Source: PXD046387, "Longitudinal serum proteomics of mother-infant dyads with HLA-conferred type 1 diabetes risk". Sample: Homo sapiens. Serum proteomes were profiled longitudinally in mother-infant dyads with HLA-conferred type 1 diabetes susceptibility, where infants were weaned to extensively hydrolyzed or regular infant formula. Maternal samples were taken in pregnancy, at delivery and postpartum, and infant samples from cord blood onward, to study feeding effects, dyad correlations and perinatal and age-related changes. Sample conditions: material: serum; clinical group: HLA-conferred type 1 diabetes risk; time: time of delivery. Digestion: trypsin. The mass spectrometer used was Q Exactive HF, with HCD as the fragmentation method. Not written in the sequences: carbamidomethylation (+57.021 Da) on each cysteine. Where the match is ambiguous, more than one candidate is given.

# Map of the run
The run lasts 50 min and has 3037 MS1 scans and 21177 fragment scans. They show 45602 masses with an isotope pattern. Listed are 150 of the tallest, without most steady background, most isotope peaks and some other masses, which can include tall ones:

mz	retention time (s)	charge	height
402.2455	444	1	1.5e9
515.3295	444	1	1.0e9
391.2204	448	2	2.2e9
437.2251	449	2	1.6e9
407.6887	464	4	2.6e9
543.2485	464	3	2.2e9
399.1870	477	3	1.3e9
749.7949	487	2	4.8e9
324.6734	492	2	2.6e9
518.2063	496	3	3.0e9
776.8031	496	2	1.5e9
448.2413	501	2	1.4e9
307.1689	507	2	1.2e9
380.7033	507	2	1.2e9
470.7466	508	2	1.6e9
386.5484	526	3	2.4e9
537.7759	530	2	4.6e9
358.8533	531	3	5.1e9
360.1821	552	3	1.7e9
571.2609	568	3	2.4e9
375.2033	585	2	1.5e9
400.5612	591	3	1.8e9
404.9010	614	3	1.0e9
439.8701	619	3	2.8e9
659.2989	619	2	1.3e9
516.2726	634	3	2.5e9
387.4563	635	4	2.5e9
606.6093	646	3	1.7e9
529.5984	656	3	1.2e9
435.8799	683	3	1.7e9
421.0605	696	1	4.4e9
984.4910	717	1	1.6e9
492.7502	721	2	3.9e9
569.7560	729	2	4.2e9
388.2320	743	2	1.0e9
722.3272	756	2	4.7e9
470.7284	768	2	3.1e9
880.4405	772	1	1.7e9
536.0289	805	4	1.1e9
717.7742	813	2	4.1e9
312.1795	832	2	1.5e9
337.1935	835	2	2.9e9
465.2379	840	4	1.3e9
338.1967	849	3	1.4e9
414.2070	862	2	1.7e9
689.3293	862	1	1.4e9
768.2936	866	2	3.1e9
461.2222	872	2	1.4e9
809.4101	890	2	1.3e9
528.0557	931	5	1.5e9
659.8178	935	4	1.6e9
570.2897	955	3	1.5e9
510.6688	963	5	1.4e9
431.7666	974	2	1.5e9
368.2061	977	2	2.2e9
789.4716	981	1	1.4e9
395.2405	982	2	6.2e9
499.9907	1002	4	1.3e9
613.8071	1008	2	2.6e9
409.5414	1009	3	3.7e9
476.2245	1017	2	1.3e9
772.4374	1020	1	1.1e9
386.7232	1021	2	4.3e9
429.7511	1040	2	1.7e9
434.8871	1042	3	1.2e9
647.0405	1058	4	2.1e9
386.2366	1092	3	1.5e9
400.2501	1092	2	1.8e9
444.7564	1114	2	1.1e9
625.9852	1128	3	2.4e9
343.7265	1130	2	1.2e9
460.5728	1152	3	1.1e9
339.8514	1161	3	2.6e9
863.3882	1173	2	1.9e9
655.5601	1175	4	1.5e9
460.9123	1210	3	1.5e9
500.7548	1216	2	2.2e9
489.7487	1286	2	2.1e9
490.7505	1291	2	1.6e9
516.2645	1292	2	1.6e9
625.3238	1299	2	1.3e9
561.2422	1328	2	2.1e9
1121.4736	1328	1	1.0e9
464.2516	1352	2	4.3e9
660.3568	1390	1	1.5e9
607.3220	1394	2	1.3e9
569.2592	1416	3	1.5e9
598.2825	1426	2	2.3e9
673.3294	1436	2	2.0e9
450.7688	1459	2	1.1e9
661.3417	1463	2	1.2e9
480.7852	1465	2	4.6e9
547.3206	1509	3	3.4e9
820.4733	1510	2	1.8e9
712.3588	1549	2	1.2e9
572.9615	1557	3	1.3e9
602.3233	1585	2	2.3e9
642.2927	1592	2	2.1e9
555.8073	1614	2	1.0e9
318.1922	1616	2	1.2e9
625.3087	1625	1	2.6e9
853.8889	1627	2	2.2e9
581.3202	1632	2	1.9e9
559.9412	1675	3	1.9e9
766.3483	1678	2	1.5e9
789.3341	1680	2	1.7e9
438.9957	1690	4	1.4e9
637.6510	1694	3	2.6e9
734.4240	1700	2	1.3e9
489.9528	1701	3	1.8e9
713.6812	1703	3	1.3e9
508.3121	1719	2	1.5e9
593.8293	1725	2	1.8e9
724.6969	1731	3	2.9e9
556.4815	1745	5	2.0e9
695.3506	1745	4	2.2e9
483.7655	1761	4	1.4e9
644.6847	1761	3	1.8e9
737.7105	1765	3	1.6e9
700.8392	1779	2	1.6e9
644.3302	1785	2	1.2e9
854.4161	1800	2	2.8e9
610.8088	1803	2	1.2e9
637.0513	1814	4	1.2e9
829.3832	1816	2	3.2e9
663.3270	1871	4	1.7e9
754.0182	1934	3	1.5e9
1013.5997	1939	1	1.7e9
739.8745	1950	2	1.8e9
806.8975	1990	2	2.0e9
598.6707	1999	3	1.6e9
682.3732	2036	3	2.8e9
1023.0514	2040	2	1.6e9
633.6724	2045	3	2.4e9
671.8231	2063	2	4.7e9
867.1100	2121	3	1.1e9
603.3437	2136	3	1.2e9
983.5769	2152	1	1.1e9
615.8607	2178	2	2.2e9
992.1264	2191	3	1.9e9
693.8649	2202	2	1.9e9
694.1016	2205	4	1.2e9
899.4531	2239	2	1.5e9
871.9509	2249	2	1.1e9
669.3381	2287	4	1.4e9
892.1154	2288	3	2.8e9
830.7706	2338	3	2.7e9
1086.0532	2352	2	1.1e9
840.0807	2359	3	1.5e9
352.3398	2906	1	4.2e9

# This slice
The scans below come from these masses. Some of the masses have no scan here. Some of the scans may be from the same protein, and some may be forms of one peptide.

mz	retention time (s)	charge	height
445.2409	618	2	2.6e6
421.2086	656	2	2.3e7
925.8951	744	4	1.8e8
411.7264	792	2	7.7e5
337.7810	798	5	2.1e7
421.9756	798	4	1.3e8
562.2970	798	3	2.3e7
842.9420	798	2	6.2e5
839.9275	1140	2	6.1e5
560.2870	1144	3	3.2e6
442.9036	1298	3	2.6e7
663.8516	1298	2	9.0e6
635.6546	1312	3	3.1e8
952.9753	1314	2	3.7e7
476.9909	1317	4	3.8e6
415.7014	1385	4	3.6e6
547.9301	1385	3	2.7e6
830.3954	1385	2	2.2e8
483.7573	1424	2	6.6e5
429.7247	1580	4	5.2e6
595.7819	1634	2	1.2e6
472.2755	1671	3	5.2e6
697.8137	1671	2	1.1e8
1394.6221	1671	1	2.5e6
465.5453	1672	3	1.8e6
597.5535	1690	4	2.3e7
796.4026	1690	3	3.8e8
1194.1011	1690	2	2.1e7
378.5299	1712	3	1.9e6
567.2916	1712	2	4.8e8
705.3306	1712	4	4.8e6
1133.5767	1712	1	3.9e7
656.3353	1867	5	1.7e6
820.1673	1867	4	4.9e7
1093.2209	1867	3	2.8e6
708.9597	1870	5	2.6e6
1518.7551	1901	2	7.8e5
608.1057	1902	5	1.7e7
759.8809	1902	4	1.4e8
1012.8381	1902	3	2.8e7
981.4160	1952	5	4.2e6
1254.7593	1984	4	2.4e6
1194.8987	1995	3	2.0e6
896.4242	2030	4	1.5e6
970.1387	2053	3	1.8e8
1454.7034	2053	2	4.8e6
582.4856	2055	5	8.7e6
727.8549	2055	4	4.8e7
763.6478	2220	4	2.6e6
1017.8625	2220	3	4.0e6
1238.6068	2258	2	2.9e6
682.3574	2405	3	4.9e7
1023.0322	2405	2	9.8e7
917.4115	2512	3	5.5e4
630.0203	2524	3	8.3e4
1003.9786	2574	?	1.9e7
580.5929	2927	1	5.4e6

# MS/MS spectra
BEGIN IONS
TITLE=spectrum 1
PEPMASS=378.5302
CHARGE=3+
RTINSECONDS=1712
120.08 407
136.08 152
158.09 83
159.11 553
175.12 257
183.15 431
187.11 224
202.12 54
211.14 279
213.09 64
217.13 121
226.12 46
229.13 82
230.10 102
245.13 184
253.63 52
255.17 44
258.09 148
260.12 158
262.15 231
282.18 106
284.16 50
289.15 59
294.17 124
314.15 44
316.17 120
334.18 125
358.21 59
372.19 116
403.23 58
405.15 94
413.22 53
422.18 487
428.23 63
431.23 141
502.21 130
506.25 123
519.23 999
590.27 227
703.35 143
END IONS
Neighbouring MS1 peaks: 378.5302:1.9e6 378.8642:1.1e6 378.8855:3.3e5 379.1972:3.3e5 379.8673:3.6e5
Annotated peaks:
* 120.08 = imm F
* 158.09 = y1-NH3
* 159.11 = a2
* 175.12 = y1
* 183.15 = internal PL-CO
* 187.11 = b2
* 211.14 = internal PL
* 230.10 = internal PC-CO
* 245.13 = y2-NH3
* 258.09 = internal PC
* 260.12 = y4^2
* 262.15 = y2
* 282.18 = internal PLA
* 316.17 = b3-H2O
* 334.18 = b3
* 358.21 = internal FPL
* 403.23 = a4
* 405.15 = y3-NH3
* 413.22 = b4-H2O
* 422.18 = y3
* 431.23 = b4
* 502.21 = y4-NH3
* 519.23 = y4
* 590.27 = y5
* 703.35 = y6
Assignment: SVFPLAPCSR (99%)

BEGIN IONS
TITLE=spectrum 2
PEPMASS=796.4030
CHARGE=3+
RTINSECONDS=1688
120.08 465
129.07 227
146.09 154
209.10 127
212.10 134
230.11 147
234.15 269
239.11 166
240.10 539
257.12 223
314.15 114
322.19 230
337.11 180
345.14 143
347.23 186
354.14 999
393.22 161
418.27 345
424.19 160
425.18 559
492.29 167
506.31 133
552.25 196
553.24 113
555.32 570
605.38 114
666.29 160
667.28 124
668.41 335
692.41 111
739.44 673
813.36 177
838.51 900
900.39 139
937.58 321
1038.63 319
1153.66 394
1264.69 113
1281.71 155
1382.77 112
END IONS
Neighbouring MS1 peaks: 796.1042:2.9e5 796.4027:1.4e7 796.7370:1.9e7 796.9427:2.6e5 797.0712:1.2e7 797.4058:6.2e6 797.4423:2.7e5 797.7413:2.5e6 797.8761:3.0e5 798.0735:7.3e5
Annotated peaks:
* 120.08 = imm F
* 209.10 = internal HA
* 212.10 = internal TQ-H2O
* 230.11 = internal TQ
* 234.15 = y2
* 239.11 = b2-H2O
* 240.10 = b2-NH3
* 257.12 = b2
* 314.15 = internal QNA
* 322.19 = internal ALH
* 347.23 = y3
* 354.14 = b3-NH3
* 393.22 = internal ALHA
* 418.27 = y4
* 424.19 = b4-H2O
* 425.18 = b4-NH3
* 552.25 = b5-H2O
* 553.24 = b5-NH3
* 555.32 = y5
* 666.29 = b7-H2O
* 667.28 = b7-NH3
* 668.41 = y6
* 739.44 = y7
* 813.36 = b8-H2O
* 838.51 = y8
* 900.39 = b9-H2O
* 937.58 = y9
* 1038.63 = y10
* 1153.66 = y11
* 1264.69 = y12-NH3
* 1281.71 = y12
* 1382.77 = y13
Assignment: QQNAQGGFSSTQDTVVALHALSK (99%)

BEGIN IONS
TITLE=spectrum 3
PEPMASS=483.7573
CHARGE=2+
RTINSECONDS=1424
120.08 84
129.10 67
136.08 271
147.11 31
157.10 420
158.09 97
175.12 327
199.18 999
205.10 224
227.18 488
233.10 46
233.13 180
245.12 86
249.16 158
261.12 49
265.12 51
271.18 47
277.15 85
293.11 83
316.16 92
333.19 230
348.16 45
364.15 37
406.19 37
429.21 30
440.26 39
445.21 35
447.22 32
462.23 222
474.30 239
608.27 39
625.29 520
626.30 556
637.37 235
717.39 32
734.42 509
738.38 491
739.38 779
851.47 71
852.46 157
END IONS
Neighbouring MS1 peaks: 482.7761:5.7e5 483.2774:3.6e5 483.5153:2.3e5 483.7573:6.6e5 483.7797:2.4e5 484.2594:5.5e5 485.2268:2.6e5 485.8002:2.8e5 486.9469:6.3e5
Annotated peaks:
* 136.08 = imm Y
* 158.09 = y1-NH3
* 175.12 = y1
* 205.10 = a2
* 233.10 = b2
* 271.18 = y2-NH3
* 348.16 = internal PYS
* 447.22 = internal PYSV
* 474.30 = y4
* 637.37 = y5
* 717.39 = y6-NH3
* 734.42 = y6
Assignment: TMPYSVIR (99%)

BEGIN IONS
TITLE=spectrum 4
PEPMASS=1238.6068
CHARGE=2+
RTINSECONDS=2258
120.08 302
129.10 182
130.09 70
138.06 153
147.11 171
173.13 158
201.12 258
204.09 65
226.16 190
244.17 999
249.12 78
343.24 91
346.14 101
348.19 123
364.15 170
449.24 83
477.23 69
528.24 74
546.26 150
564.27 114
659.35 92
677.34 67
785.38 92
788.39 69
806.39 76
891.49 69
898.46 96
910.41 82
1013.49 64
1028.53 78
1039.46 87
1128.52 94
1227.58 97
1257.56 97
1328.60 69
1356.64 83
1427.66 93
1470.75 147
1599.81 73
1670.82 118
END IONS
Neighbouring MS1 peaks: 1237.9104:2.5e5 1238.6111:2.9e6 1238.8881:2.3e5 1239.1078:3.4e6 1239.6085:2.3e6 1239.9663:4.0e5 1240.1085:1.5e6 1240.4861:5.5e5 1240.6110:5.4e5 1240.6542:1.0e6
Annotated peaks:
* 120.08 = imm F
* 129.10 = y1-H2O
* 130.09 = y1-NH3
* 147.11 = y1
* 173.13 = a2
* 201.12 = b2
* 226.16 = y2-H2O
* 244.17 = y2
* 249.12 = internal FT
* 343.24 = y3
* 346.14 = internal FTD-H2O
* 348.19 = b3
* 364.15 = internal FTD
* 449.24 = b4
* 477.23 = internal LFTD
* 546.26 = b5-H2O
* 564.27 = b5
* 659.35 = b6-H2O
* 677.34 = b6
* 788.39 = b7-H2O
* 806.39 = b7
* 891.49 = y8
* 1028.53 = y9
* 1470.75 = y13
* 1670.82 = y15
Assignment: SLFTDLEAEN[Deamidated]DVLHCVAFAVPK (90%)

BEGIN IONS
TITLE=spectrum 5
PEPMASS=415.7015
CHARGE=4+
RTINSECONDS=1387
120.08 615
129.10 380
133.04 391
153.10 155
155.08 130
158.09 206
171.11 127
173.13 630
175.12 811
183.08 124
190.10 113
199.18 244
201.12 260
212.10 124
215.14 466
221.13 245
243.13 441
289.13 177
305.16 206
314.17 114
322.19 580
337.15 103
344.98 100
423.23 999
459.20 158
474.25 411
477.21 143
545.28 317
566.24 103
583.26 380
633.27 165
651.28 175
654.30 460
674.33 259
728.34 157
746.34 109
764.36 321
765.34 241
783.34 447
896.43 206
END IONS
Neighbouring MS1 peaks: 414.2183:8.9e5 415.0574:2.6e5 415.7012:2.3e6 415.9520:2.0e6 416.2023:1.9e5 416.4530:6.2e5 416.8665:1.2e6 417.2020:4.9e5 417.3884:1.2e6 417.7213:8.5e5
Annotated peaks:
* 120.08 = imm F
* 133.04 = imm C(cam)
* 158.09 = y1-NH3
* 173.13 = internal SL-CO
* 175.12 = y1
* 201.12 = internal SL
* 215.14 = internal LE-CO
* 243.13 = internal LE
* 289.13 = b2
* 305.16 = y2-NH3
* 314.17 = internal LEA
* 322.19 = y2
* 423.23 = y3
* 459.20 = b4-H2O
* 477.21 = b4
* 566.24 = y4-NH3
* 583.26 = y4
* 633.27 = b6-H2O
* 651.28 = b6
* 654.30 = y5
* 746.34 = b7-H2O
* 764.36 = b7
* 783.34 = y6
* 896.43 = y7
Assignment: KCSTSSLLEACTFR (99%)

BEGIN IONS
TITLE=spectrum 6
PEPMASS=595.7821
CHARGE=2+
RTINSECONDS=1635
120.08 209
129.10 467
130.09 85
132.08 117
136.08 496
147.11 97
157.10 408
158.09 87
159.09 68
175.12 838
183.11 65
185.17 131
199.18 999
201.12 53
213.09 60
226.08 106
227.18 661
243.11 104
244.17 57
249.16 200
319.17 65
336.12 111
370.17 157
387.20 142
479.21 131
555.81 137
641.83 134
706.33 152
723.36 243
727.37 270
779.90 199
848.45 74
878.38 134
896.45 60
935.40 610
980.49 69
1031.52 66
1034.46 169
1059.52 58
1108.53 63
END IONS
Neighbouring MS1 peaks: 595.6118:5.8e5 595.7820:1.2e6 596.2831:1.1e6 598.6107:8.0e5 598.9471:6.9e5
Annotated peaks:
* 129.10 = a1
* 157.10 = b1
* 158.09 = y1-NH3
* 175.12 = y1
* 319.17 = y3
* 479.21 = y4
* 706.33 = y6
* 878.38 = y8
* 935.40 = y9
* 1034.46 = y10
Assignment: [Carbamyl]-LVGGDNLCSGR (90%)

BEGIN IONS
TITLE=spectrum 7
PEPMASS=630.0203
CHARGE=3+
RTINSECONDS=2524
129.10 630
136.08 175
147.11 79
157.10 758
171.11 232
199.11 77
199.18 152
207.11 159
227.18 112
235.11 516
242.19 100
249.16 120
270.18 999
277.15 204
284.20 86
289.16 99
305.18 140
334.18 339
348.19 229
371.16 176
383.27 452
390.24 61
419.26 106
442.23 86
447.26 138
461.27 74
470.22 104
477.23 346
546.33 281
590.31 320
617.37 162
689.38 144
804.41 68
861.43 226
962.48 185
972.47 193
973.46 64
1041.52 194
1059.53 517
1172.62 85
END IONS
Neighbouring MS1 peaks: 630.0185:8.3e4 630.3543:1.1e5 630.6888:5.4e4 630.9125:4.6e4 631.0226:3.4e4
Annotated peaks:
* 129.10 = a1
* 136.08 = imm Y
* 147.11 = y1
* 157.10 = b1
* 171.11 = internal AV
* 199.11 = internal PT
* 199.18 = internal LI-CO
* 207.11 = internal YA-CO
* 227.18 = internal LI
* 235.11 = internal YA
* 242.19 = a2
* 249.16 = internal IY-CO
* 270.18 = b2
* 277.15 = internal IY
* 284.20 = internal AVL
* 305.18 = y3
* 334.18 = internal YAV
* 348.19 = internal IYA
* 371.16 = internal PTGD
* 383.27 = b3
* 390.24 = internal LIY
* 447.26 = internal IYAV
* 461.27 = internal LIYA
* 470.22 = internal PTGDV
* 477.23 = y5
* 546.33 = b4
* 590.31 = y6
* 617.37 = b5
* 689.38 = y7
* 804.41 = y8
* 861.43 = y9
* 962.48 = y10
* 1041.52 = y11-H2O
* 1059.53 = y11
* 1172.62 = y12
Assignment: [Carbamyl]-LLIYAVLPTGDVIGDSAK (90%)

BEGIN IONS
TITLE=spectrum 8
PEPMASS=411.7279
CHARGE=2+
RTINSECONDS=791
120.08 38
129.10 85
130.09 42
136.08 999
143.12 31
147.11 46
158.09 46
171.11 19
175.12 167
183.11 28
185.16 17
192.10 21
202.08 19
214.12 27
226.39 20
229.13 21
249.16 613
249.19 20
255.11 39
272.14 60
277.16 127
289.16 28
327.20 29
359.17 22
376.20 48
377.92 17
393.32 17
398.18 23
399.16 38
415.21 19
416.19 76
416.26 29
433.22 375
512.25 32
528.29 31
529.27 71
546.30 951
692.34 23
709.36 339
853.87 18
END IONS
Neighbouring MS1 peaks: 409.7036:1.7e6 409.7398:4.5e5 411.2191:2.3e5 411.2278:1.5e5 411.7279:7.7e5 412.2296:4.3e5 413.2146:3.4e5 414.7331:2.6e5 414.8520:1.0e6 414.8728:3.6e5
Annotated peaks:
* 136.08 = imm Y
* 143.12 = internal LG-CO
* 158.09 = y1-NH3
* 171.11 = internal LG
* 175.12 = y1
* 202.08 = internal SN
* 249.16 = a2
* 272.14 = y2-NH3
* 277.16 = b2
* 289.16 = y2
* 359.17 = y3-NH3
* 376.20 = y3
* 415.21 = y4-H2O
* 416.19 = y4-NH3
* 433.22 = y4
* 528.29 = y5-H2O
* 529.27 = y5-NH3
* 546.30 = y5
* 692.34 = y6-NH3
* 709.36 = y6
Assignment: IYLGSNR (99%)

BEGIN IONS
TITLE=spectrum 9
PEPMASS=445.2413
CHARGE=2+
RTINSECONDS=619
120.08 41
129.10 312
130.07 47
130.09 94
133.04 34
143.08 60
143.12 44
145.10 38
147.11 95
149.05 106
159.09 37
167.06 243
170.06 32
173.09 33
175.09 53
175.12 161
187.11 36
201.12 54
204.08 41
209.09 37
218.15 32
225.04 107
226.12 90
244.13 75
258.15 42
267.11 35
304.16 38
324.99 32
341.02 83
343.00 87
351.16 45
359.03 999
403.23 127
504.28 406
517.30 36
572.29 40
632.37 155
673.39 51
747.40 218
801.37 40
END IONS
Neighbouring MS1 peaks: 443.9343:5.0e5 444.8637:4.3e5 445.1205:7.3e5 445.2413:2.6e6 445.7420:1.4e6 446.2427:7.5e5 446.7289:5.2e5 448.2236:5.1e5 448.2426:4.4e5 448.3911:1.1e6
Annotated peaks:
* 143.08 = b1
* 175.12 = y1
* 244.13 = b4^2
* 304.16 = y2
* 403.23 = y3
* 504.28 = y4
* 632.37 = y5
* 747.40 = y6
Assignment: [Carbamyl]-VDKTVER (90%)

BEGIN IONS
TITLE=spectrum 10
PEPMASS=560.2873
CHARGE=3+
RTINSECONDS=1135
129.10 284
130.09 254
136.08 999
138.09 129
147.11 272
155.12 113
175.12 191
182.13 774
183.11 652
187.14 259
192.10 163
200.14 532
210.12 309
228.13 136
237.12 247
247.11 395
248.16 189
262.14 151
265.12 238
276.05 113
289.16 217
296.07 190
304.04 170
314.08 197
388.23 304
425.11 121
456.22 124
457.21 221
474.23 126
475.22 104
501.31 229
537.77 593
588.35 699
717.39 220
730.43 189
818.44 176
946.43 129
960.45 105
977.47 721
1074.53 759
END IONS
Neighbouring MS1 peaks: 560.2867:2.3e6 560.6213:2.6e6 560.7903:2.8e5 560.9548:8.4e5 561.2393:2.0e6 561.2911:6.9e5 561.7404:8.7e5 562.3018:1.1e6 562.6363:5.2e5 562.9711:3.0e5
Annotated peaks:
* 129.10 = y1-H2O
* 130.09 = y1-NH3
* 136.08 = imm Y
* 147.11 = y1
* 200.14 = a2
* 210.12 = b2-H2O
* 228.13 = b2
* 237.12 = internal YT-CO
* 247.11 = internal YT-H2O
* 248.16 = y2
* 265.12 = internal YT
* 474.23 = b4-H2O
* 475.22 = b4-NH3
* 537.77 = y9^2
* 960.45 = y8-NH3
* 977.47 = y8
* 1074.53 = y9
Assignment: QVYTLPPSREEMTK (90%)

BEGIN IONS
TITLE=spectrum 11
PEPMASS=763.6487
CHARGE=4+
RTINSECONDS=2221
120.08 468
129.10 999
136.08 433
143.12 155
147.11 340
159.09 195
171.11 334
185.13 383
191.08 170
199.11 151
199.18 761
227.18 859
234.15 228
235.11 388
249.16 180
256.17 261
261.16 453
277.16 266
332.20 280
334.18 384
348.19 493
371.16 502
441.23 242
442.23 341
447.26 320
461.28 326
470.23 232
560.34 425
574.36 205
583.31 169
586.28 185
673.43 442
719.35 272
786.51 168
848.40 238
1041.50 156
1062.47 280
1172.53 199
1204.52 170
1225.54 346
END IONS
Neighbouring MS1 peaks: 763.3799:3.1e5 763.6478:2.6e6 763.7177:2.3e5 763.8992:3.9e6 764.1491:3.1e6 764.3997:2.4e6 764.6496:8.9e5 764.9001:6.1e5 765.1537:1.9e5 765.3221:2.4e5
Annotated peaks:
* 129.10 = y1-H2O
* 136.08 = imm Y
* 147.11 = y1
* 199.18 = a2
* 227.18 = b2
* 261.16 = y2
* 332.20 = y3
* 334.18 = internal YAV
* 348.19 = internal IYA
* 371.16 = internal PTGD
* 447.26 = internal IYAV
* 461.28 = internal LIYA
* 470.23 = internal PTGDV
* 574.36 = b5
* 583.31 = internal PTGDVI
* 673.43 = b6
* 719.35 = y6
* 786.51 = b7
* 848.40 = y7
* 1062.47 = y9
* 1225.54 = y10
Assignment: LLIYAVLPTGDVIGDSAKYDVENCLANK (90%)

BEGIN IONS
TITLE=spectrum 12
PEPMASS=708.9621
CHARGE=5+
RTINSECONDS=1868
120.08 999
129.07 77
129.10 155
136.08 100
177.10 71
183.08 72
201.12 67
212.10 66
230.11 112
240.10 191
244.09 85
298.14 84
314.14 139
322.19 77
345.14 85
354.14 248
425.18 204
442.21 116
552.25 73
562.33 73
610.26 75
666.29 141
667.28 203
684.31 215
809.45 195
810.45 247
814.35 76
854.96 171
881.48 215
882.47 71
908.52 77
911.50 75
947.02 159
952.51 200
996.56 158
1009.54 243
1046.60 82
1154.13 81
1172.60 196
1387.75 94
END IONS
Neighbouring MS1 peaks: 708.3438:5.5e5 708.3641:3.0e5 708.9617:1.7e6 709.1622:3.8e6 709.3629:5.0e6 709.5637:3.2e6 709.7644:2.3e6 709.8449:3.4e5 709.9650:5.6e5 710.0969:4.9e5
Annotated peaks:
* 120.08 = imm F
* 129.07 = internal GA
* 129.10 = y1-H2O
* 136.08 = imm Y
* 201.12 = internal TV
* 212.10 = internal TQ-H2O
* 230.11 = internal TQ
* 240.10 = b2-NH3
* 244.09 = internal QD
* 314.14 = internal QNA
* 322.19 = internal ALH
* 345.14 = internal TQD
* 354.14 = b3-NH3
* 425.18 = b4-NH3
* 442.21 = b4
* 552.25 = b5-H2O
* 562.33 = y5
* 610.26 = b6-NH3
* 666.29 = b7-H2O
* 667.28 = b7-NH3
* 684.31 = b7
* 810.45 = y7
* 814.35 = b8-NH3
* 854.96 = y16^2
* 881.48 = y8
* 911.50 = y17^2
* 947.02 = y18^2
* 952.51 = y9
* 996.56 = y19^2
* 1009.54 = y10
* 1154.13 = y22^2
* 1172.60 = y11
* 1387.75 = y13
Assignment: QQNAQGGFSSTQDTVVALHALSKYGAATFTRTGK (90%)

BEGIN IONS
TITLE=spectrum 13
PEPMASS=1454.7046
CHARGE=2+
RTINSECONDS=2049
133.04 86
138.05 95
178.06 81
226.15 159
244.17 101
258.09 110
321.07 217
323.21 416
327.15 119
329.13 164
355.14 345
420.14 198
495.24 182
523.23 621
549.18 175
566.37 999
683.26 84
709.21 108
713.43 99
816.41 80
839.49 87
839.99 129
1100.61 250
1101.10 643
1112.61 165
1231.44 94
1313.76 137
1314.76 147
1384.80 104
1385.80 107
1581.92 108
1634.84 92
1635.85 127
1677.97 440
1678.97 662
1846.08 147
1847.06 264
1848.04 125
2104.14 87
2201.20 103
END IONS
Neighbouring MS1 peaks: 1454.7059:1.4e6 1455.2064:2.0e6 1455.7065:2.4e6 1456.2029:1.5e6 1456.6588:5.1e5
Annotated peaks:
* 133.04 = a1
* 226.15 = y2-H2O
* 244.17 = y2
* 321.07 = b2
* 323.21 = internal PPK
* 329.13 = internal CPA
* 355.14 = internal CPP
* 420.14 = b3
* 523.23 = internal PPCPA
* 549.18 = b4
* 566.37 = y5
* 709.21 = b5
* 713.43 = y6
* 839.49 = y16^2
* 839.99 = y16^2+i
* 1100.61 = y21^2
* 1101.10 = y21^2+i
* 1231.44 = b10
* 1313.76 = y12
* 1314.76 = y12+i
* 1384.80 = y13
* 1385.80 = y13+i
* 1677.97 = y16
* 1678.97 = y16+i
Assignment: CCVECPPCPAPPVAGPSVFLFPPKPK (90%)

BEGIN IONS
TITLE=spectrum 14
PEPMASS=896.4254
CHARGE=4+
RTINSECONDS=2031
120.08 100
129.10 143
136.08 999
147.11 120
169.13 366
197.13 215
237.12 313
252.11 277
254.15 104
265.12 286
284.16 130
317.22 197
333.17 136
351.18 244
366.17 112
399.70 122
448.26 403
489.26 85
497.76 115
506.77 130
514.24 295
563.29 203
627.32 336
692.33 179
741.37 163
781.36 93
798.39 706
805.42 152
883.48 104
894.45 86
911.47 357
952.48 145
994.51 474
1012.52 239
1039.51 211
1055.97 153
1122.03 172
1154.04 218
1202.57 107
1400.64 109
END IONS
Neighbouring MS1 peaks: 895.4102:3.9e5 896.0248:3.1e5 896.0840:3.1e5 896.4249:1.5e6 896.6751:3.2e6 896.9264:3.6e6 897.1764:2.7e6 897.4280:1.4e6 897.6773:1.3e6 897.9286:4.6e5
Annotated peaks:
* 120.08 = imm F
* 129.10 = y1-H2O
* 136.08 = imm Y
* 147.11 = y1
* 169.13 = internal PV-CO
* 197.13 = internal PV
* 237.12 = internal TY-CO
* 252.11 = b2
* 265.12 = internal TY
* 284.16 = internal PVS
* 317.22 = y3
* 333.17 = b3-H2O
* 351.18 = b3
* 366.17 = internal TYT
* 399.70 = b7^2
* 448.26 = y4
* 497.76 = b9-H2O^2
* 506.77 = b9^2
* 514.24 = b4
* 563.29 = y5
* 627.32 = b5
* 692.33 = y6
* 741.37 = b6
* 781.36 = b7-NH3
* 798.39 = b7
* 805.42 = y7
* 883.48 = a8
* 894.45 = b8-NH3
* 911.47 = b8
* 952.48 = y8
* 994.51 = b9-H2O
* 1012.52 = b9
* 1039.51 = y9
* 1055.97 = y18^2
* 1122.03 = y20-CH4SO^2
* 1154.04 = y20^2
* 1202.57 = y10
* 1400.64 = y12-CH4SO
Assignment: HNVYINGITYTPVSSTNEKDM[Oxidation]YSFLEDMGLK (99%)

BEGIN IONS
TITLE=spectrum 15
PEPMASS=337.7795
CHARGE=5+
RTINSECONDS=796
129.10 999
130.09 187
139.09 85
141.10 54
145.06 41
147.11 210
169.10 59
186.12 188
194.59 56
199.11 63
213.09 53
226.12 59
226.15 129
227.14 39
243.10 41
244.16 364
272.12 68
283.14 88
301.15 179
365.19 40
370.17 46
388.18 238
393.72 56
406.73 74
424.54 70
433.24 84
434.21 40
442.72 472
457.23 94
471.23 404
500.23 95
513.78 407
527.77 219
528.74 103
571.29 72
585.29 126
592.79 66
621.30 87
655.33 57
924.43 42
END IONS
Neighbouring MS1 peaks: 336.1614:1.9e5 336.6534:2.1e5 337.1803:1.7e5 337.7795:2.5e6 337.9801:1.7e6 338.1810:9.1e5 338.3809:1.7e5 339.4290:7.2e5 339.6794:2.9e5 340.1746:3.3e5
Annotated peaks:
* 129.10 = y1-H2O
* 130.09 = y1-NH3
* 145.06 = b2
* 147.11 = y1
* 194.59 = b4^2
* 226.15 = y2-H2O
* 227.14 = y2-NH3
* 244.16 = y2
* 301.15 = internal GKD
* 370.17 = b4-H2O
* 388.18 = b4
* 424.54 = b11^3
* 433.24 = y11^3
Assignment: SGKDPDRFRPDGLPK (90%)

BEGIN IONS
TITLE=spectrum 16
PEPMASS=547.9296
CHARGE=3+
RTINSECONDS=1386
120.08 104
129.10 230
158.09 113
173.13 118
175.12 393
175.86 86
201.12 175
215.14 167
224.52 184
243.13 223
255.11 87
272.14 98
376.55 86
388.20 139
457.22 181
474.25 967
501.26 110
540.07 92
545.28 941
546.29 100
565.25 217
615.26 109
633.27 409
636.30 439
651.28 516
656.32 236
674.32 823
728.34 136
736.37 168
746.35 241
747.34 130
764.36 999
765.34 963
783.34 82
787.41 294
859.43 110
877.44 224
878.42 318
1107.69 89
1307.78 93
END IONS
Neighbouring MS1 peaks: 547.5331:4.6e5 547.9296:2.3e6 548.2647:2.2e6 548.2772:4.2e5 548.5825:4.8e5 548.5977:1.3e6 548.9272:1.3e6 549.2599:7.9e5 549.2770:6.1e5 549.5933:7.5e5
Annotated peaks:
* 120.08 = imm F
* 158.09 = y1-NH3
* 173.13 = internal SL-CO
* 175.12 = y1
* 201.12 = internal SL
* 215.14 = internal LE-CO
* 243.13 = internal LE
* 388.20 = y3-NH3
* 565.25 = y4
* 633.27 = b6-H2O
* 636.30 = y5
* 651.28 = b6
* 746.35 = b7-H2O
* 747.34 = b7-NH3
* 764.36 = b7
* 765.34 = y6
* 859.43 = b8-H2O
* 877.44 = b8
* 878.42 = y7
Assignment: KCSTSSLLEACT[Dehydrated]FR (40%); alternatively other (60%)

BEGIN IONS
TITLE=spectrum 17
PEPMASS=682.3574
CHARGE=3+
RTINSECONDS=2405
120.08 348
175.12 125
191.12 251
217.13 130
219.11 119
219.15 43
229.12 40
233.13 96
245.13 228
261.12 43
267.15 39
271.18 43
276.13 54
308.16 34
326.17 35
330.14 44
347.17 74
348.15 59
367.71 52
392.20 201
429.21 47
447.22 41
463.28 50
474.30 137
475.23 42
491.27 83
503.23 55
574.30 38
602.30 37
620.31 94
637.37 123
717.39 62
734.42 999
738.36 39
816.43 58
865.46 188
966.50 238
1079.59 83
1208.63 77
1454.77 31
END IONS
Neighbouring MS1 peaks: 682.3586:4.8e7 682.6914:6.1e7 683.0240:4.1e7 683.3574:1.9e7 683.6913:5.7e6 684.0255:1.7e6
Relative to scan 3, the neutral mass is about 1078.55 Da heavier. The peaks in common include scan 3's y1, y4, y5 and y6.
Annotated peaks:
* 120.08 = imm F
* 175.12 = y1
* 191.12 = a2
* 217.13 = internal PF-CO
* 219.11 = b2
* 229.12 = internal VE
* 233.13 = internal PY-CO
* 245.13 = internal PF
* 261.12 = internal PY
* 271.18 = y2-NH3
* 276.13 = internal FQ
* 330.14 = b3-NH3
* 347.17 = b3
* 348.15 = internal PYS
* 367.71 = y6^2
* 392.20 = internal PFF
* 447.22 = internal PYSV
* 474.30 = y4
* 491.27 = internal PFFV
* 620.31 = internal PFFVE
* 637.37 = y5
* 717.39 = y6-NH3
* 734.42 = y6
* 738.36 = b6
* 865.46 = y7
* 966.50 = y8
* 1079.59 = y9
* 1208.63 = y10
* 1454.77 = y12
Assignment: AFQPFFVELTMPYSVIR (99%)

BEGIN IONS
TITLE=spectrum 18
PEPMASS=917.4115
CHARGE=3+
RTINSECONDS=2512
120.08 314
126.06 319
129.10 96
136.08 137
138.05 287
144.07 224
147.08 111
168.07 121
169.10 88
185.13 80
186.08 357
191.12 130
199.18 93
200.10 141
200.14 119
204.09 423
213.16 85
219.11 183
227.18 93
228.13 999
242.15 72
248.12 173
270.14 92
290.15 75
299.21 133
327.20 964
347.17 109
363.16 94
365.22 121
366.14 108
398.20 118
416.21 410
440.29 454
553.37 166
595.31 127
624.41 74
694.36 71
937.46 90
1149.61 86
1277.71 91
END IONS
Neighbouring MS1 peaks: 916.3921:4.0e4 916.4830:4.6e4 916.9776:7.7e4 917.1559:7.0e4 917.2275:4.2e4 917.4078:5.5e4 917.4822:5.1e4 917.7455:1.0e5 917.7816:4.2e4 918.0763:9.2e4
Annotated peaks: no assignments
Assignment: not identified

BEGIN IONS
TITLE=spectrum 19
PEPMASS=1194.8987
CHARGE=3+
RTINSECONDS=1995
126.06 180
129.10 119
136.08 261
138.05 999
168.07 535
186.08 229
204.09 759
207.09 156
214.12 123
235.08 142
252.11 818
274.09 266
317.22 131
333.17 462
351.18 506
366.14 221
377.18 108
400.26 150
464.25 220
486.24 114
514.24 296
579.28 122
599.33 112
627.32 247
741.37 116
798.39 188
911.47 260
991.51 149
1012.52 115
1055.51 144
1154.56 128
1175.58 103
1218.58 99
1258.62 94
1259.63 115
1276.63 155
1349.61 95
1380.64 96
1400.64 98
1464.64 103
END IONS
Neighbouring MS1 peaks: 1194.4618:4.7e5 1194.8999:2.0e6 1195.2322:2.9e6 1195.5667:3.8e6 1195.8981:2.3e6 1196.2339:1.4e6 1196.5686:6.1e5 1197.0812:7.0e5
The same neutral mass as scan 14, in a different charge state. A modification may sit on another residue here, which would move the fragments between the two sites. Shared peaks include that scan's b3, b4, b5, b6, b7, b8, b9 and y3.
Annotated peaks:
* 129.10 = y1-H2O
* 136.08 = imm Y
* 214.12 = internal NV
* 235.08 = b2-NH3
* 252.11 = b2
* 317.22 = y3
* 333.17 = b3-H2O
* 351.18 = b3
* 377.18 = internal NVY
* 400.26 = y4-CH4SO
* 464.25 = y4
* 486.24 = a4
* 514.24 = b4
* 579.28 = y5
* 599.33 = a5
* 627.32 = b5
* 741.37 = b6
* 798.39 = b7
* 911.47 = b8
* 991.51 = y9-CH4SO
* 1012.52 = b9
* 1055.51 = y9
* 1175.58 = b10
* 1218.58 = y10
* 1258.62 = b11-H2O
* 1259.63 = b11-H2O+i
* 1276.63 = b11
* 1349.61 = y11
* 1400.64 = y12-CH4SO
* 1464.64 = y12
Assignment: HNVYINGITYTPVSSTNEKDMYSFLEDM[Oxidation]GLK (99%)

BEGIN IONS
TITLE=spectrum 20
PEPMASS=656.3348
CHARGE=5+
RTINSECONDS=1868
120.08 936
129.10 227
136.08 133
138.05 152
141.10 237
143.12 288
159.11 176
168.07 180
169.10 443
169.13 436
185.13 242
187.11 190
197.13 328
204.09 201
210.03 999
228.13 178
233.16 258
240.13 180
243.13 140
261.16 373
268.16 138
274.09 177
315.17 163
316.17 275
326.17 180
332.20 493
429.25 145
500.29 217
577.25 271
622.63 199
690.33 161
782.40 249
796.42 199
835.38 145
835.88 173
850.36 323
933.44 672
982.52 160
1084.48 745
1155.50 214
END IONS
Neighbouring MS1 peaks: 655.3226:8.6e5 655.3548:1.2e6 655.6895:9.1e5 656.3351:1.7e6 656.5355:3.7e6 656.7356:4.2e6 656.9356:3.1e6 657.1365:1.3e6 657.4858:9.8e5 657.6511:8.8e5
Annotated peaks:
* 120.08 = imm F
* 159.11 = a2
* 169.10 = b2-H2O
* 169.13 = internal VP-CO
* 185.13 = internal LA
* 187.11 = b2
* 197.13 = internal VP
* 228.13 = internal VQ
* 233.16 = internal FL-CO
* 243.13 = internal LE
* 261.16 = internal FL
* 268.16 = b3-H2O
* 315.17 = internal SVQ
* 316.17 = internal PAF
* 326.17 = internal PVE
* 332.20 = internal AFL
* 500.29 = internal PAFLA
* 577.25 = y5
* 622.63 = y16^3
* 690.33 = y6
* 796.42 = b8-H2O
* 835.38 = y14^2
* 835.88 = y14^2+i
* 850.36 = y7
* 933.44 = y16^2
* 982.52 = b10
* 1084.48 = y9
* 1155.50 = y10
Assignment: VSVQLEASPAFLAVPVEKEQAPHCICANGR (90%)

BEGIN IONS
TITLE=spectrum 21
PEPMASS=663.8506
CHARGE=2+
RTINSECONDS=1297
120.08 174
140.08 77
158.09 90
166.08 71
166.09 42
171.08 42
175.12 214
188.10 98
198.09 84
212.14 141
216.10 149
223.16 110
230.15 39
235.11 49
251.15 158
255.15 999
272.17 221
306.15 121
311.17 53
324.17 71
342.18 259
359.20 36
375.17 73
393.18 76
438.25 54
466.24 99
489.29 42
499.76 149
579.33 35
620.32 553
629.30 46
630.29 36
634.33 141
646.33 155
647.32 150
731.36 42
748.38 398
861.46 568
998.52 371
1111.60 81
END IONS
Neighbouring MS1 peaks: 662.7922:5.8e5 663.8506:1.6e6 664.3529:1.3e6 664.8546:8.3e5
Annotated peaks:
* 158.09 = y1-NH3
* 175.12 = y1
* 188.10 = a2
* 198.09 = b2-H2O
* 216.10 = b2
* 223.16 = internal LH-CO
* 251.15 = internal LH
* 311.17 = b3-H2O
* 438.25 = a4
* 466.24 = b4
* 499.76 = y8^2
* 579.33 = b5
* 620.32 = y5
* 731.36 = y6-NH3
* 748.38 = y6
* 861.46 = y7
* 998.52 = y8
* 1111.60 = y9
Assignment: NTLHLQMNSLR (99%)

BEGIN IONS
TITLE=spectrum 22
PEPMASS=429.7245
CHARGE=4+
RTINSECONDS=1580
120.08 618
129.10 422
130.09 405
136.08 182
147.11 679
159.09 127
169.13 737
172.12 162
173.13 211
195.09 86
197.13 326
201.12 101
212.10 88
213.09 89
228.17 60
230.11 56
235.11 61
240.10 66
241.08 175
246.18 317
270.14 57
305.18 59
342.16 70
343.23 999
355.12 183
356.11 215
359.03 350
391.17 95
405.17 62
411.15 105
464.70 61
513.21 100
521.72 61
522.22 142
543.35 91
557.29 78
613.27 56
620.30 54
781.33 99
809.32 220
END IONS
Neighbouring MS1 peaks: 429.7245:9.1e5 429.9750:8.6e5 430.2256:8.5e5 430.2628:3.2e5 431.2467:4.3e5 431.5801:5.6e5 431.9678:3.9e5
Annotated peaks:
* 120.08 = imm F
* 129.10 = y1-H2O
* 130.09 = y1-NH3
* 147.11 = y1
* 169.13 = internal PV-CO
* 172.12 = y3^2
* 173.13 = internal SI-CO
* 195.09 = internal GH
* 197.13 = internal PV
* 201.12 = internal SI
* 228.17 = y2-H2O
* 230.11 = a2
* 235.11 = internal FS
* 240.10 = b2-H2O
* 241.08 = b2-NH3
* 246.18 = y2
* 342.16 = internal GHF
* 343.23 = y3
* 355.12 = b3-H2O
* 356.11 = b3-NH3
* 405.17 = b7-NH3^2
* 521.72 = b9-H2O^2
* 522.22 = b9-NH3^2
* 543.35 = y5
* 809.32 = b7-NH3
Assignment: QEDMKGHFSISIPVK (90%)

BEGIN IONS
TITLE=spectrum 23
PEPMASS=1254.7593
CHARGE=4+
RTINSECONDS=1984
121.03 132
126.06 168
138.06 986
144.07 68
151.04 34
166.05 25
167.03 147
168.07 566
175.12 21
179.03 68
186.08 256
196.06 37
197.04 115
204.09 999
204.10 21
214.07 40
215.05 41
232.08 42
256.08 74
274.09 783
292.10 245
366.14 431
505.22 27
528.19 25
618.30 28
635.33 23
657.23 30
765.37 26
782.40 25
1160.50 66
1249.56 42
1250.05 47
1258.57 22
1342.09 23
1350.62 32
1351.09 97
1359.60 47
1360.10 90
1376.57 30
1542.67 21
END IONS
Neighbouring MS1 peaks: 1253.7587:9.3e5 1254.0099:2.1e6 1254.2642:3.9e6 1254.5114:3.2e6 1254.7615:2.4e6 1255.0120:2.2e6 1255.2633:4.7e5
Annotated peaks: no assignments
Assignment: unidentified

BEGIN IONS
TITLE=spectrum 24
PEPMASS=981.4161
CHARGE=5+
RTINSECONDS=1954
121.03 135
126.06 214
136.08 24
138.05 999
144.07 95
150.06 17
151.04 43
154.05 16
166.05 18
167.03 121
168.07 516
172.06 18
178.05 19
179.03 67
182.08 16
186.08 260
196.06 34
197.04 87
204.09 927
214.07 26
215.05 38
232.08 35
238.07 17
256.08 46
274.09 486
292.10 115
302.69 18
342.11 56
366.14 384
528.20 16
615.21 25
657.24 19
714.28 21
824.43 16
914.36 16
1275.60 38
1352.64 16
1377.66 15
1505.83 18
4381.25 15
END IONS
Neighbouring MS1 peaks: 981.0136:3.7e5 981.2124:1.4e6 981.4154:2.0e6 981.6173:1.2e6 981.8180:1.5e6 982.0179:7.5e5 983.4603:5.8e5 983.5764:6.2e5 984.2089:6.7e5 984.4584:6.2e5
Annotated peaks: no assignments
Assignment: unknown

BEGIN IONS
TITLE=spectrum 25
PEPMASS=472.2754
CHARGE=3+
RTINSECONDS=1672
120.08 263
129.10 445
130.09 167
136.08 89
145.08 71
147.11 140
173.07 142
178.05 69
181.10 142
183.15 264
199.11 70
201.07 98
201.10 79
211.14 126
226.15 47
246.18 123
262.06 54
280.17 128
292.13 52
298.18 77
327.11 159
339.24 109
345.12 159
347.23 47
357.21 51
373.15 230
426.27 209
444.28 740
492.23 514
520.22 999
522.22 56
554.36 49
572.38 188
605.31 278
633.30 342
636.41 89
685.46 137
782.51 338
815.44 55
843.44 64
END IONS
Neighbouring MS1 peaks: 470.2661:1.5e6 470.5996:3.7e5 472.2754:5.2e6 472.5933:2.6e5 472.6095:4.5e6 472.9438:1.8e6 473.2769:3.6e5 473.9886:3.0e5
Annotated peaks:
* 120.08 = imm F
* 129.10 = y1-H2O
* 130.09 = y1-NH3
* 147.11 = y1
* 181.10 = internal PT-H2O
* 183.15 = internal IP-CO
* 199.11 = internal PT
* 211.14 = internal IP
* 226.15 = internal KP
* 246.18 = y2
* 280.17 = internal PTV-H2O
* 298.18 = internal PTV
* 347.23 = y3
* 373.15 = b4
* 426.27 = y4-H2O
* 444.28 = y4
* 492.23 = a5
* 520.22 = b5
* 554.36 = y5-H2O
* 572.38 = y5
* 605.31 = a6
* 633.30 = b6
* 636.41 = internal PLKPTV
* 685.46 = y6
* 782.51 = y7
* 815.44 = a8
* 843.44 = b8
Assignment: M[Oxidation]VS[Dehydrated]GFIPLKPTVK (80%); alternatively other (20%)

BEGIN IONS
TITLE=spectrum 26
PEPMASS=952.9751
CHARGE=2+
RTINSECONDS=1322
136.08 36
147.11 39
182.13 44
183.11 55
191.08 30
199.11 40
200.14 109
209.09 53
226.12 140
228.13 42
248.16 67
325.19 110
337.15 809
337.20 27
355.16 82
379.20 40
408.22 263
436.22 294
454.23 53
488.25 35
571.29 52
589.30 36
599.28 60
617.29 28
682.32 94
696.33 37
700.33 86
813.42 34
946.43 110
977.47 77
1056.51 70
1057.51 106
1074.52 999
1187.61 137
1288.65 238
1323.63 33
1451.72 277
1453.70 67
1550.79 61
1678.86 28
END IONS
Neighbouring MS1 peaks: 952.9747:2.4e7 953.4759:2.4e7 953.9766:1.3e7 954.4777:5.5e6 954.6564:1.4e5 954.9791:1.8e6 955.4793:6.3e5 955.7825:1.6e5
Against scan 10, the neutral mass is about 226.10 Da heavier. The peaks in common include scan 10's y1, y2, y8 and y9. Shifted by that mass: scan 10's b2 to 454.23 (b4 here).
Annotated peaks:
* 136.08 = imm Y
* 147.11 = y1
* 199.11 = a2
* 200.14 = internal QV-CO
* 209.09 = b2-H2O
* 226.12 = internal PQ
* 228.13 = internal QV
* 248.16 = y2
* 325.19 = internal PQV
* 337.15 = b3-H2O
* 355.16 = b3
* 379.20 = y3
* 436.22 = b4-H2O
* 454.23 = b4
* 488.25 = internal PQVY
* 589.30 = a5
* 599.28 = b5-H2O
* 617.29 = b5
* 696.33 = internal PPSREE
* 700.33 = b6-H2O
* 813.42 = b7-H2O
* 977.47 = y8
* 1056.51 = y9-H2O
* 1074.52 = y9
* 1187.61 = y10
* 1288.65 = y11
* 1451.72 = y12
* 1550.79 = y13
* 1678.86 = y14
Assignment: EPQVYTLPPSREEMTK (99%)

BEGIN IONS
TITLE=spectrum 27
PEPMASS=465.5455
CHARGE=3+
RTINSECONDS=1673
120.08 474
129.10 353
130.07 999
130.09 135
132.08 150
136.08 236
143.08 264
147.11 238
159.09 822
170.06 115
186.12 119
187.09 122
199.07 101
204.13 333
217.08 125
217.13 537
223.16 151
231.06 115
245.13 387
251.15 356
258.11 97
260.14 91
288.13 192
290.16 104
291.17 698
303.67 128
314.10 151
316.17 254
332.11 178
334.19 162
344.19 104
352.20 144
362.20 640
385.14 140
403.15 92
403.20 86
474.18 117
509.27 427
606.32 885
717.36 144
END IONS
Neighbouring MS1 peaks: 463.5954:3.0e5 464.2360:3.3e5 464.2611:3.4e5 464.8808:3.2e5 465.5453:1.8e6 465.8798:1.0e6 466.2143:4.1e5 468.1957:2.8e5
Annotated peaks:
* 120.08 = imm F
* 129.10 = y1-H2O
* 130.09 = y1-NH3
* 143.08 = b2
* 147.11 = y1
* 159.09 = imm W
* 186.12 = y2-H2O
* 199.07 = internal DT-H2O
* 204.13 = y2
* 217.08 = internal DT
* 217.13 = internal PF-CO
* 231.06 = internal DD
* 245.13 = internal PF
* 258.11 = b3
* 260.14 = internal TW-CO
* 288.13 = internal TW
* 291.17 = y3
* 303.67 = y6^2
* 314.10 = internal DDT-H2O
* 332.11 = internal DDT
* 344.19 = y4-H2O
* 362.20 = y4
* 403.15 = internal ADDT
* 403.20 = internal PFAS
* 474.18 = b5
* 509.27 = y5
* 606.32 = y6
* 717.36 = y7-H2O
Assignment: AADDTWEPFASGK (99%)

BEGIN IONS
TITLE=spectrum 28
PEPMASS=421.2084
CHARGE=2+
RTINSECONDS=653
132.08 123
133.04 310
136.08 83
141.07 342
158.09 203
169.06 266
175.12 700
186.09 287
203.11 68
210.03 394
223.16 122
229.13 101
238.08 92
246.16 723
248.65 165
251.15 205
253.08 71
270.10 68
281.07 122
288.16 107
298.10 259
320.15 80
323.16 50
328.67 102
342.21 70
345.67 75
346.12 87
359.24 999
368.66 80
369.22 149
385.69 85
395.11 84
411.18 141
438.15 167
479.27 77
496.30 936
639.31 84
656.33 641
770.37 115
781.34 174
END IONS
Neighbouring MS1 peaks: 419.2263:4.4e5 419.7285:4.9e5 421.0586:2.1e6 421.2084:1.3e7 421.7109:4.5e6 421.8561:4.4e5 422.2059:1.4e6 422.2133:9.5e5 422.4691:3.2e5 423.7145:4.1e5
Annotated peaks:
* 133.04 = imm C(cam)
* 158.09 = a2
* 169.06 = b2-NH3
* 175.12 = y1
* 186.09 = b2
* 223.16 = internal HL-CO
* 229.13 = y2-NH3
* 246.16 = y2
* 248.65 = y4^2
* 251.15 = internal HL
* 270.10 = internal CH-CO
* 298.10 = internal CH
* 320.15 = y5-NH3^2
* 328.67 = y5^2
* 342.21 = y3-NH3
* 346.12 = b3
* 359.24 = y3
* 385.69 = y6^2
* 411.18 = internal CHL
* 479.27 = y4-NH3
* 496.30 = y4
* 639.31 = y5-NH3
* 656.33 = y5
* 770.37 = y6
Assignment: ANCHLAR (99%)

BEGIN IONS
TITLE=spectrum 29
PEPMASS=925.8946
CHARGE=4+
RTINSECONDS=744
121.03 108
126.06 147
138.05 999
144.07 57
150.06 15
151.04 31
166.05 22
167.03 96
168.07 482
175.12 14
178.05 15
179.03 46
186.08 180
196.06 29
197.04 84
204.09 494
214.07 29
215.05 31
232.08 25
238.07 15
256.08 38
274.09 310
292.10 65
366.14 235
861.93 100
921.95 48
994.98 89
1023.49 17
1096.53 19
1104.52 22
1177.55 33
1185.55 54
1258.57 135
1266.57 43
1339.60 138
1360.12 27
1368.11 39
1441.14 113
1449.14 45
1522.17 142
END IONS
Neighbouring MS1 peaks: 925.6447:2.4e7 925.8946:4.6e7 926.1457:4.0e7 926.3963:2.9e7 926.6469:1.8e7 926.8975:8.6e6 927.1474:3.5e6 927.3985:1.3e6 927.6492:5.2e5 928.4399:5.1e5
Annotated peaks: no assignments
Assignment: none found

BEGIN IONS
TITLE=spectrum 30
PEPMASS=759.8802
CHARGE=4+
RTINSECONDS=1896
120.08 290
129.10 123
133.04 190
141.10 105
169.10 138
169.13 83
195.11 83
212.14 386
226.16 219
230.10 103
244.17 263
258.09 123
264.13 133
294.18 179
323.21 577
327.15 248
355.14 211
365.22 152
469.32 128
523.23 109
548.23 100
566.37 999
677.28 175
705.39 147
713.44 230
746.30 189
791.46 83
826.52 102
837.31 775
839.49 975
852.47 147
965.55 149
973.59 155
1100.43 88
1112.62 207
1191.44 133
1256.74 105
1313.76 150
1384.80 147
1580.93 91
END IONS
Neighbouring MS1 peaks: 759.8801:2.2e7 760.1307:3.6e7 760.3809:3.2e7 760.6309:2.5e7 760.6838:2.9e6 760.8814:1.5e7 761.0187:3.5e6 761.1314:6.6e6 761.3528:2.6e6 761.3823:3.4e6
Relative to scan 13, the neutral mass is about 128.10 Da heavier. Recurring here: scan 13's y2, y5, y6, y12, y13 and y16^2. Shifted by that mass: scan 13's b3 to 548.23 (b4 here), b4 to 677.28 (b5 here), b5 to 837.31 (b6 here).
Annotated peaks:
* 120.08 = imm F
* 129.10 = y1-H2O
* 133.04 = imm C(cam)
* 141.10 = internal PA-CO
* 169.10 = internal PA
* 195.11 = internal PP
* 226.16 = y2-H2O
* 230.10 = internal CP-CO
* 244.17 = y2
* 258.09 = internal CP
* 294.18 = internal PPV
* 323.21 = internal PPK
* 355.14 = internal CPP
* 365.22 = internal APPV
* 469.32 = y4
* 523.23 = internal PPCPA
* 548.23 = b4
* 566.37 = y5
* 677.28 = b5
* 713.44 = y6
* 826.52 = y7
* 837.31 = b6
* 839.49 = y16^2
* 973.59 = y8
* 1191.44 = b9
* 1256.74 = y11
* 1313.76 = y12
* 1384.80 = y13
* 1580.93 = y15
Assignment: KCCVECPPCPAPPVAGPSVFLFPPKPK (99%)

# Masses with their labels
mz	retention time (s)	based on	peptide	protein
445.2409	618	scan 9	[Carbamyl]-VDKTVER	IGHG2
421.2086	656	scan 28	ANCHLAR	TF
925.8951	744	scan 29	unknown	-
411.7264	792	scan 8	IYLGSNR	IGKV2D-28
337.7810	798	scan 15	SGKDPDRFRPDGLPK	SAA4
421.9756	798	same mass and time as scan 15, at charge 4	SGKDPDRFRPDGLPK	SAA4
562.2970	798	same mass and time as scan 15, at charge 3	SGKDPDRFRPDGLPK	SAA4
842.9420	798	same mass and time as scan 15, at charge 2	SGKDPDRFRPDGLPK	SAA4
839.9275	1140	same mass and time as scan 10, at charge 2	QVYTLPPSREEMTK	IGHG2 (or a close relative)
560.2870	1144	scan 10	QVYTLPPSREEMTK	IGHG2 (or a close relative)
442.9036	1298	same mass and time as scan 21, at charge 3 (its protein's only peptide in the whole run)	NTLHLQMNSLR	IGHV3-38-3 (rests on one peptide)
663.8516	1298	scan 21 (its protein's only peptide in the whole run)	NTLHLQMNSLR	IGHV3-38-3 (rests on one peptide)
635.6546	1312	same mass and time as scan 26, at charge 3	EPQVYTLPPSREEMTK	IGHG2 (or a close relative)
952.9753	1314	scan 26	EPQVYTLPPSREEMTK	IGHG2 (or a close relative)
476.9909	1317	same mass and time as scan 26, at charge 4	EPQVYTLPPSREEMTK	IGHG2 (or a close relative)
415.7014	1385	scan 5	KCSTSSLLEACTFR	TF
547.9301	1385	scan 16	KCSTSSLLEACT[Dehydrated]FR (only a guess)	TF, if the peptide is right
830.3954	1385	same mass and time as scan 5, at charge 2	KCSTSSLLEACTFR	TF
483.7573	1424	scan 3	TMPYSVIR	A2M (or a close relative)
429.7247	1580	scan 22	QEDMKGHFSISIPVK	A2M
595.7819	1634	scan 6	[Carbamyl]-LVGGDNLCSGR	CD5L
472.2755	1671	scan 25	M[Oxidation]VS[Dehydrated]GFIPLKPTVK (uncertain)	A2M (or a close relative), if the peptide is right
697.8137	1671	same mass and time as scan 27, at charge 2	AADDTWEPFASGK	TTR
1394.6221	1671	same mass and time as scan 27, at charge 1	AADDTWEPFASGK	TTR
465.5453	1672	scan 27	AADDTWEPFASGK	TTR
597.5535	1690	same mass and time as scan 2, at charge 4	QQNAQGGFSSTQDTVVALHALSK	A2M
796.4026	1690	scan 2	QQNAQGGFSSTQDTVVALHALSK	A2M
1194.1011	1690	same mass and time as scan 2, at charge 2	QQNAQGGFSSTQDTVVALHALSK	A2M
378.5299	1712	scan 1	SVFPLAPCSR	IGHG2 (or a close relative)
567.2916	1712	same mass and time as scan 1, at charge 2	SVFPLAPCSR	IGHG2 (or a close relative)
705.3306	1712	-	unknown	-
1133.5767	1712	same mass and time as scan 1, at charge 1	SVFPLAPCSR	IGHG2 (or a close relative)
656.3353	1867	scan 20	VSVQLEASPAFLAVPVEKEQAPHCICANGR	A2M
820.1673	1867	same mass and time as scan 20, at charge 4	VSVQLEASPAFLAVPVEKEQAPHCICANGR	A2M
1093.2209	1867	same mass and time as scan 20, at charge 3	VSVQLEASPAFLAVPVEKEQAPHCICANGR	A2M
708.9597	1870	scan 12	QQNAQGGFSSTQDTVVALHALSKYGAATFTRTGK	A2M
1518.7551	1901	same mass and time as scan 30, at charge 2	KCCVECPPCPAPPVAGPSVFLFPPKPK	IGHG2
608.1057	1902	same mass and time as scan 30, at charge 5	KCCVECPPCPAPPVAGPSVFLFPPKPK	IGHG2
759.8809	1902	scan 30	KCCVECPPCPAPPVAGPSVFLFPPKPK	IGHG2
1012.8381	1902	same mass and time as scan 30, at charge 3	KCCVECPPCPAPPVAGPSVFLFPPKPK	IGHG2
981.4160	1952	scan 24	unknown	-
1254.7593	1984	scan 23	unknown	-
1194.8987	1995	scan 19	HNVYINGITYTPVSSTNEKDMYSFLEDM[Oxidation]GLK	A2M
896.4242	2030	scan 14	HNVYINGITYTPVSSTNEKDM[Oxidation]YSFLEDMGLK	A2M
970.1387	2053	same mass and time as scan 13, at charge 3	CCVECPPCPAPPVAGPSVFLFPPKPK	IGHG2
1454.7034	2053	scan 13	CCVECPPCPAPPVAGPSVFLFPPKPK	IGHG2
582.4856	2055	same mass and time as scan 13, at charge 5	CCVECPPCPAPPVAGPSVFLFPPKPK	IGHG2
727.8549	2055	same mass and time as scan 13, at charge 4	CCVECPPCPAPPVAGPSVFLFPPKPK	IGHG2
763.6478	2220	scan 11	LLIYAVLPTGDVIGDSAKYDVENCLANK	A2M
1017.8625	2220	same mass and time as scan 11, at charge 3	LLIYAVLPTGDVIGDSAKYDVENCLANK	A2M
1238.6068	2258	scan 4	SLFTDLEAEN[Deamidated]DVLHCVAFAVPK	A2M
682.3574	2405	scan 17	AFQPFFVELTMPYSVIR	A2M (or a close relative)
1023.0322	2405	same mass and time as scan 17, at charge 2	AFQPFFVELTMPYSVIR	A2M (or a close relative)
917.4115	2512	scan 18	unknown	-
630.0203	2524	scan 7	[Carbamyl]-LLIYAVLPTGDVIGDSAK	A2M
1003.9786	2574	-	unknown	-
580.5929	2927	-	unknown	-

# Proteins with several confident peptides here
- Scans 1, 9, 10, 13, 26 and 30: 6 peptides of Immunoglobulin heavy constant gamma 2 (IGHG2, P01859). These scans cover residues 7-16, 94-127 and 224-239 of its 395 residues. 3 of the peptides could also come from a close relative.
- Scans 2, 3, 4, 7, 11, 12, 14, 17, 19, 20 and 22: 10 peptides of Alpha-2-macroglobulin (A2M, P01023). These scans cover residues 72-93, 517-531, 540-567, 646-676, 788-804, 824-853 and 1241-1274 of its 1474 residues. 2 of the peptides could also come from a close relative. Scan 25 may belong here too.
- Scans 5 and 28: 2 peptides of Serotransferrin (TF, P02787). These scans cover residues 594-600 and 683-696 of its 698 residues. Scan 16 may belong here too.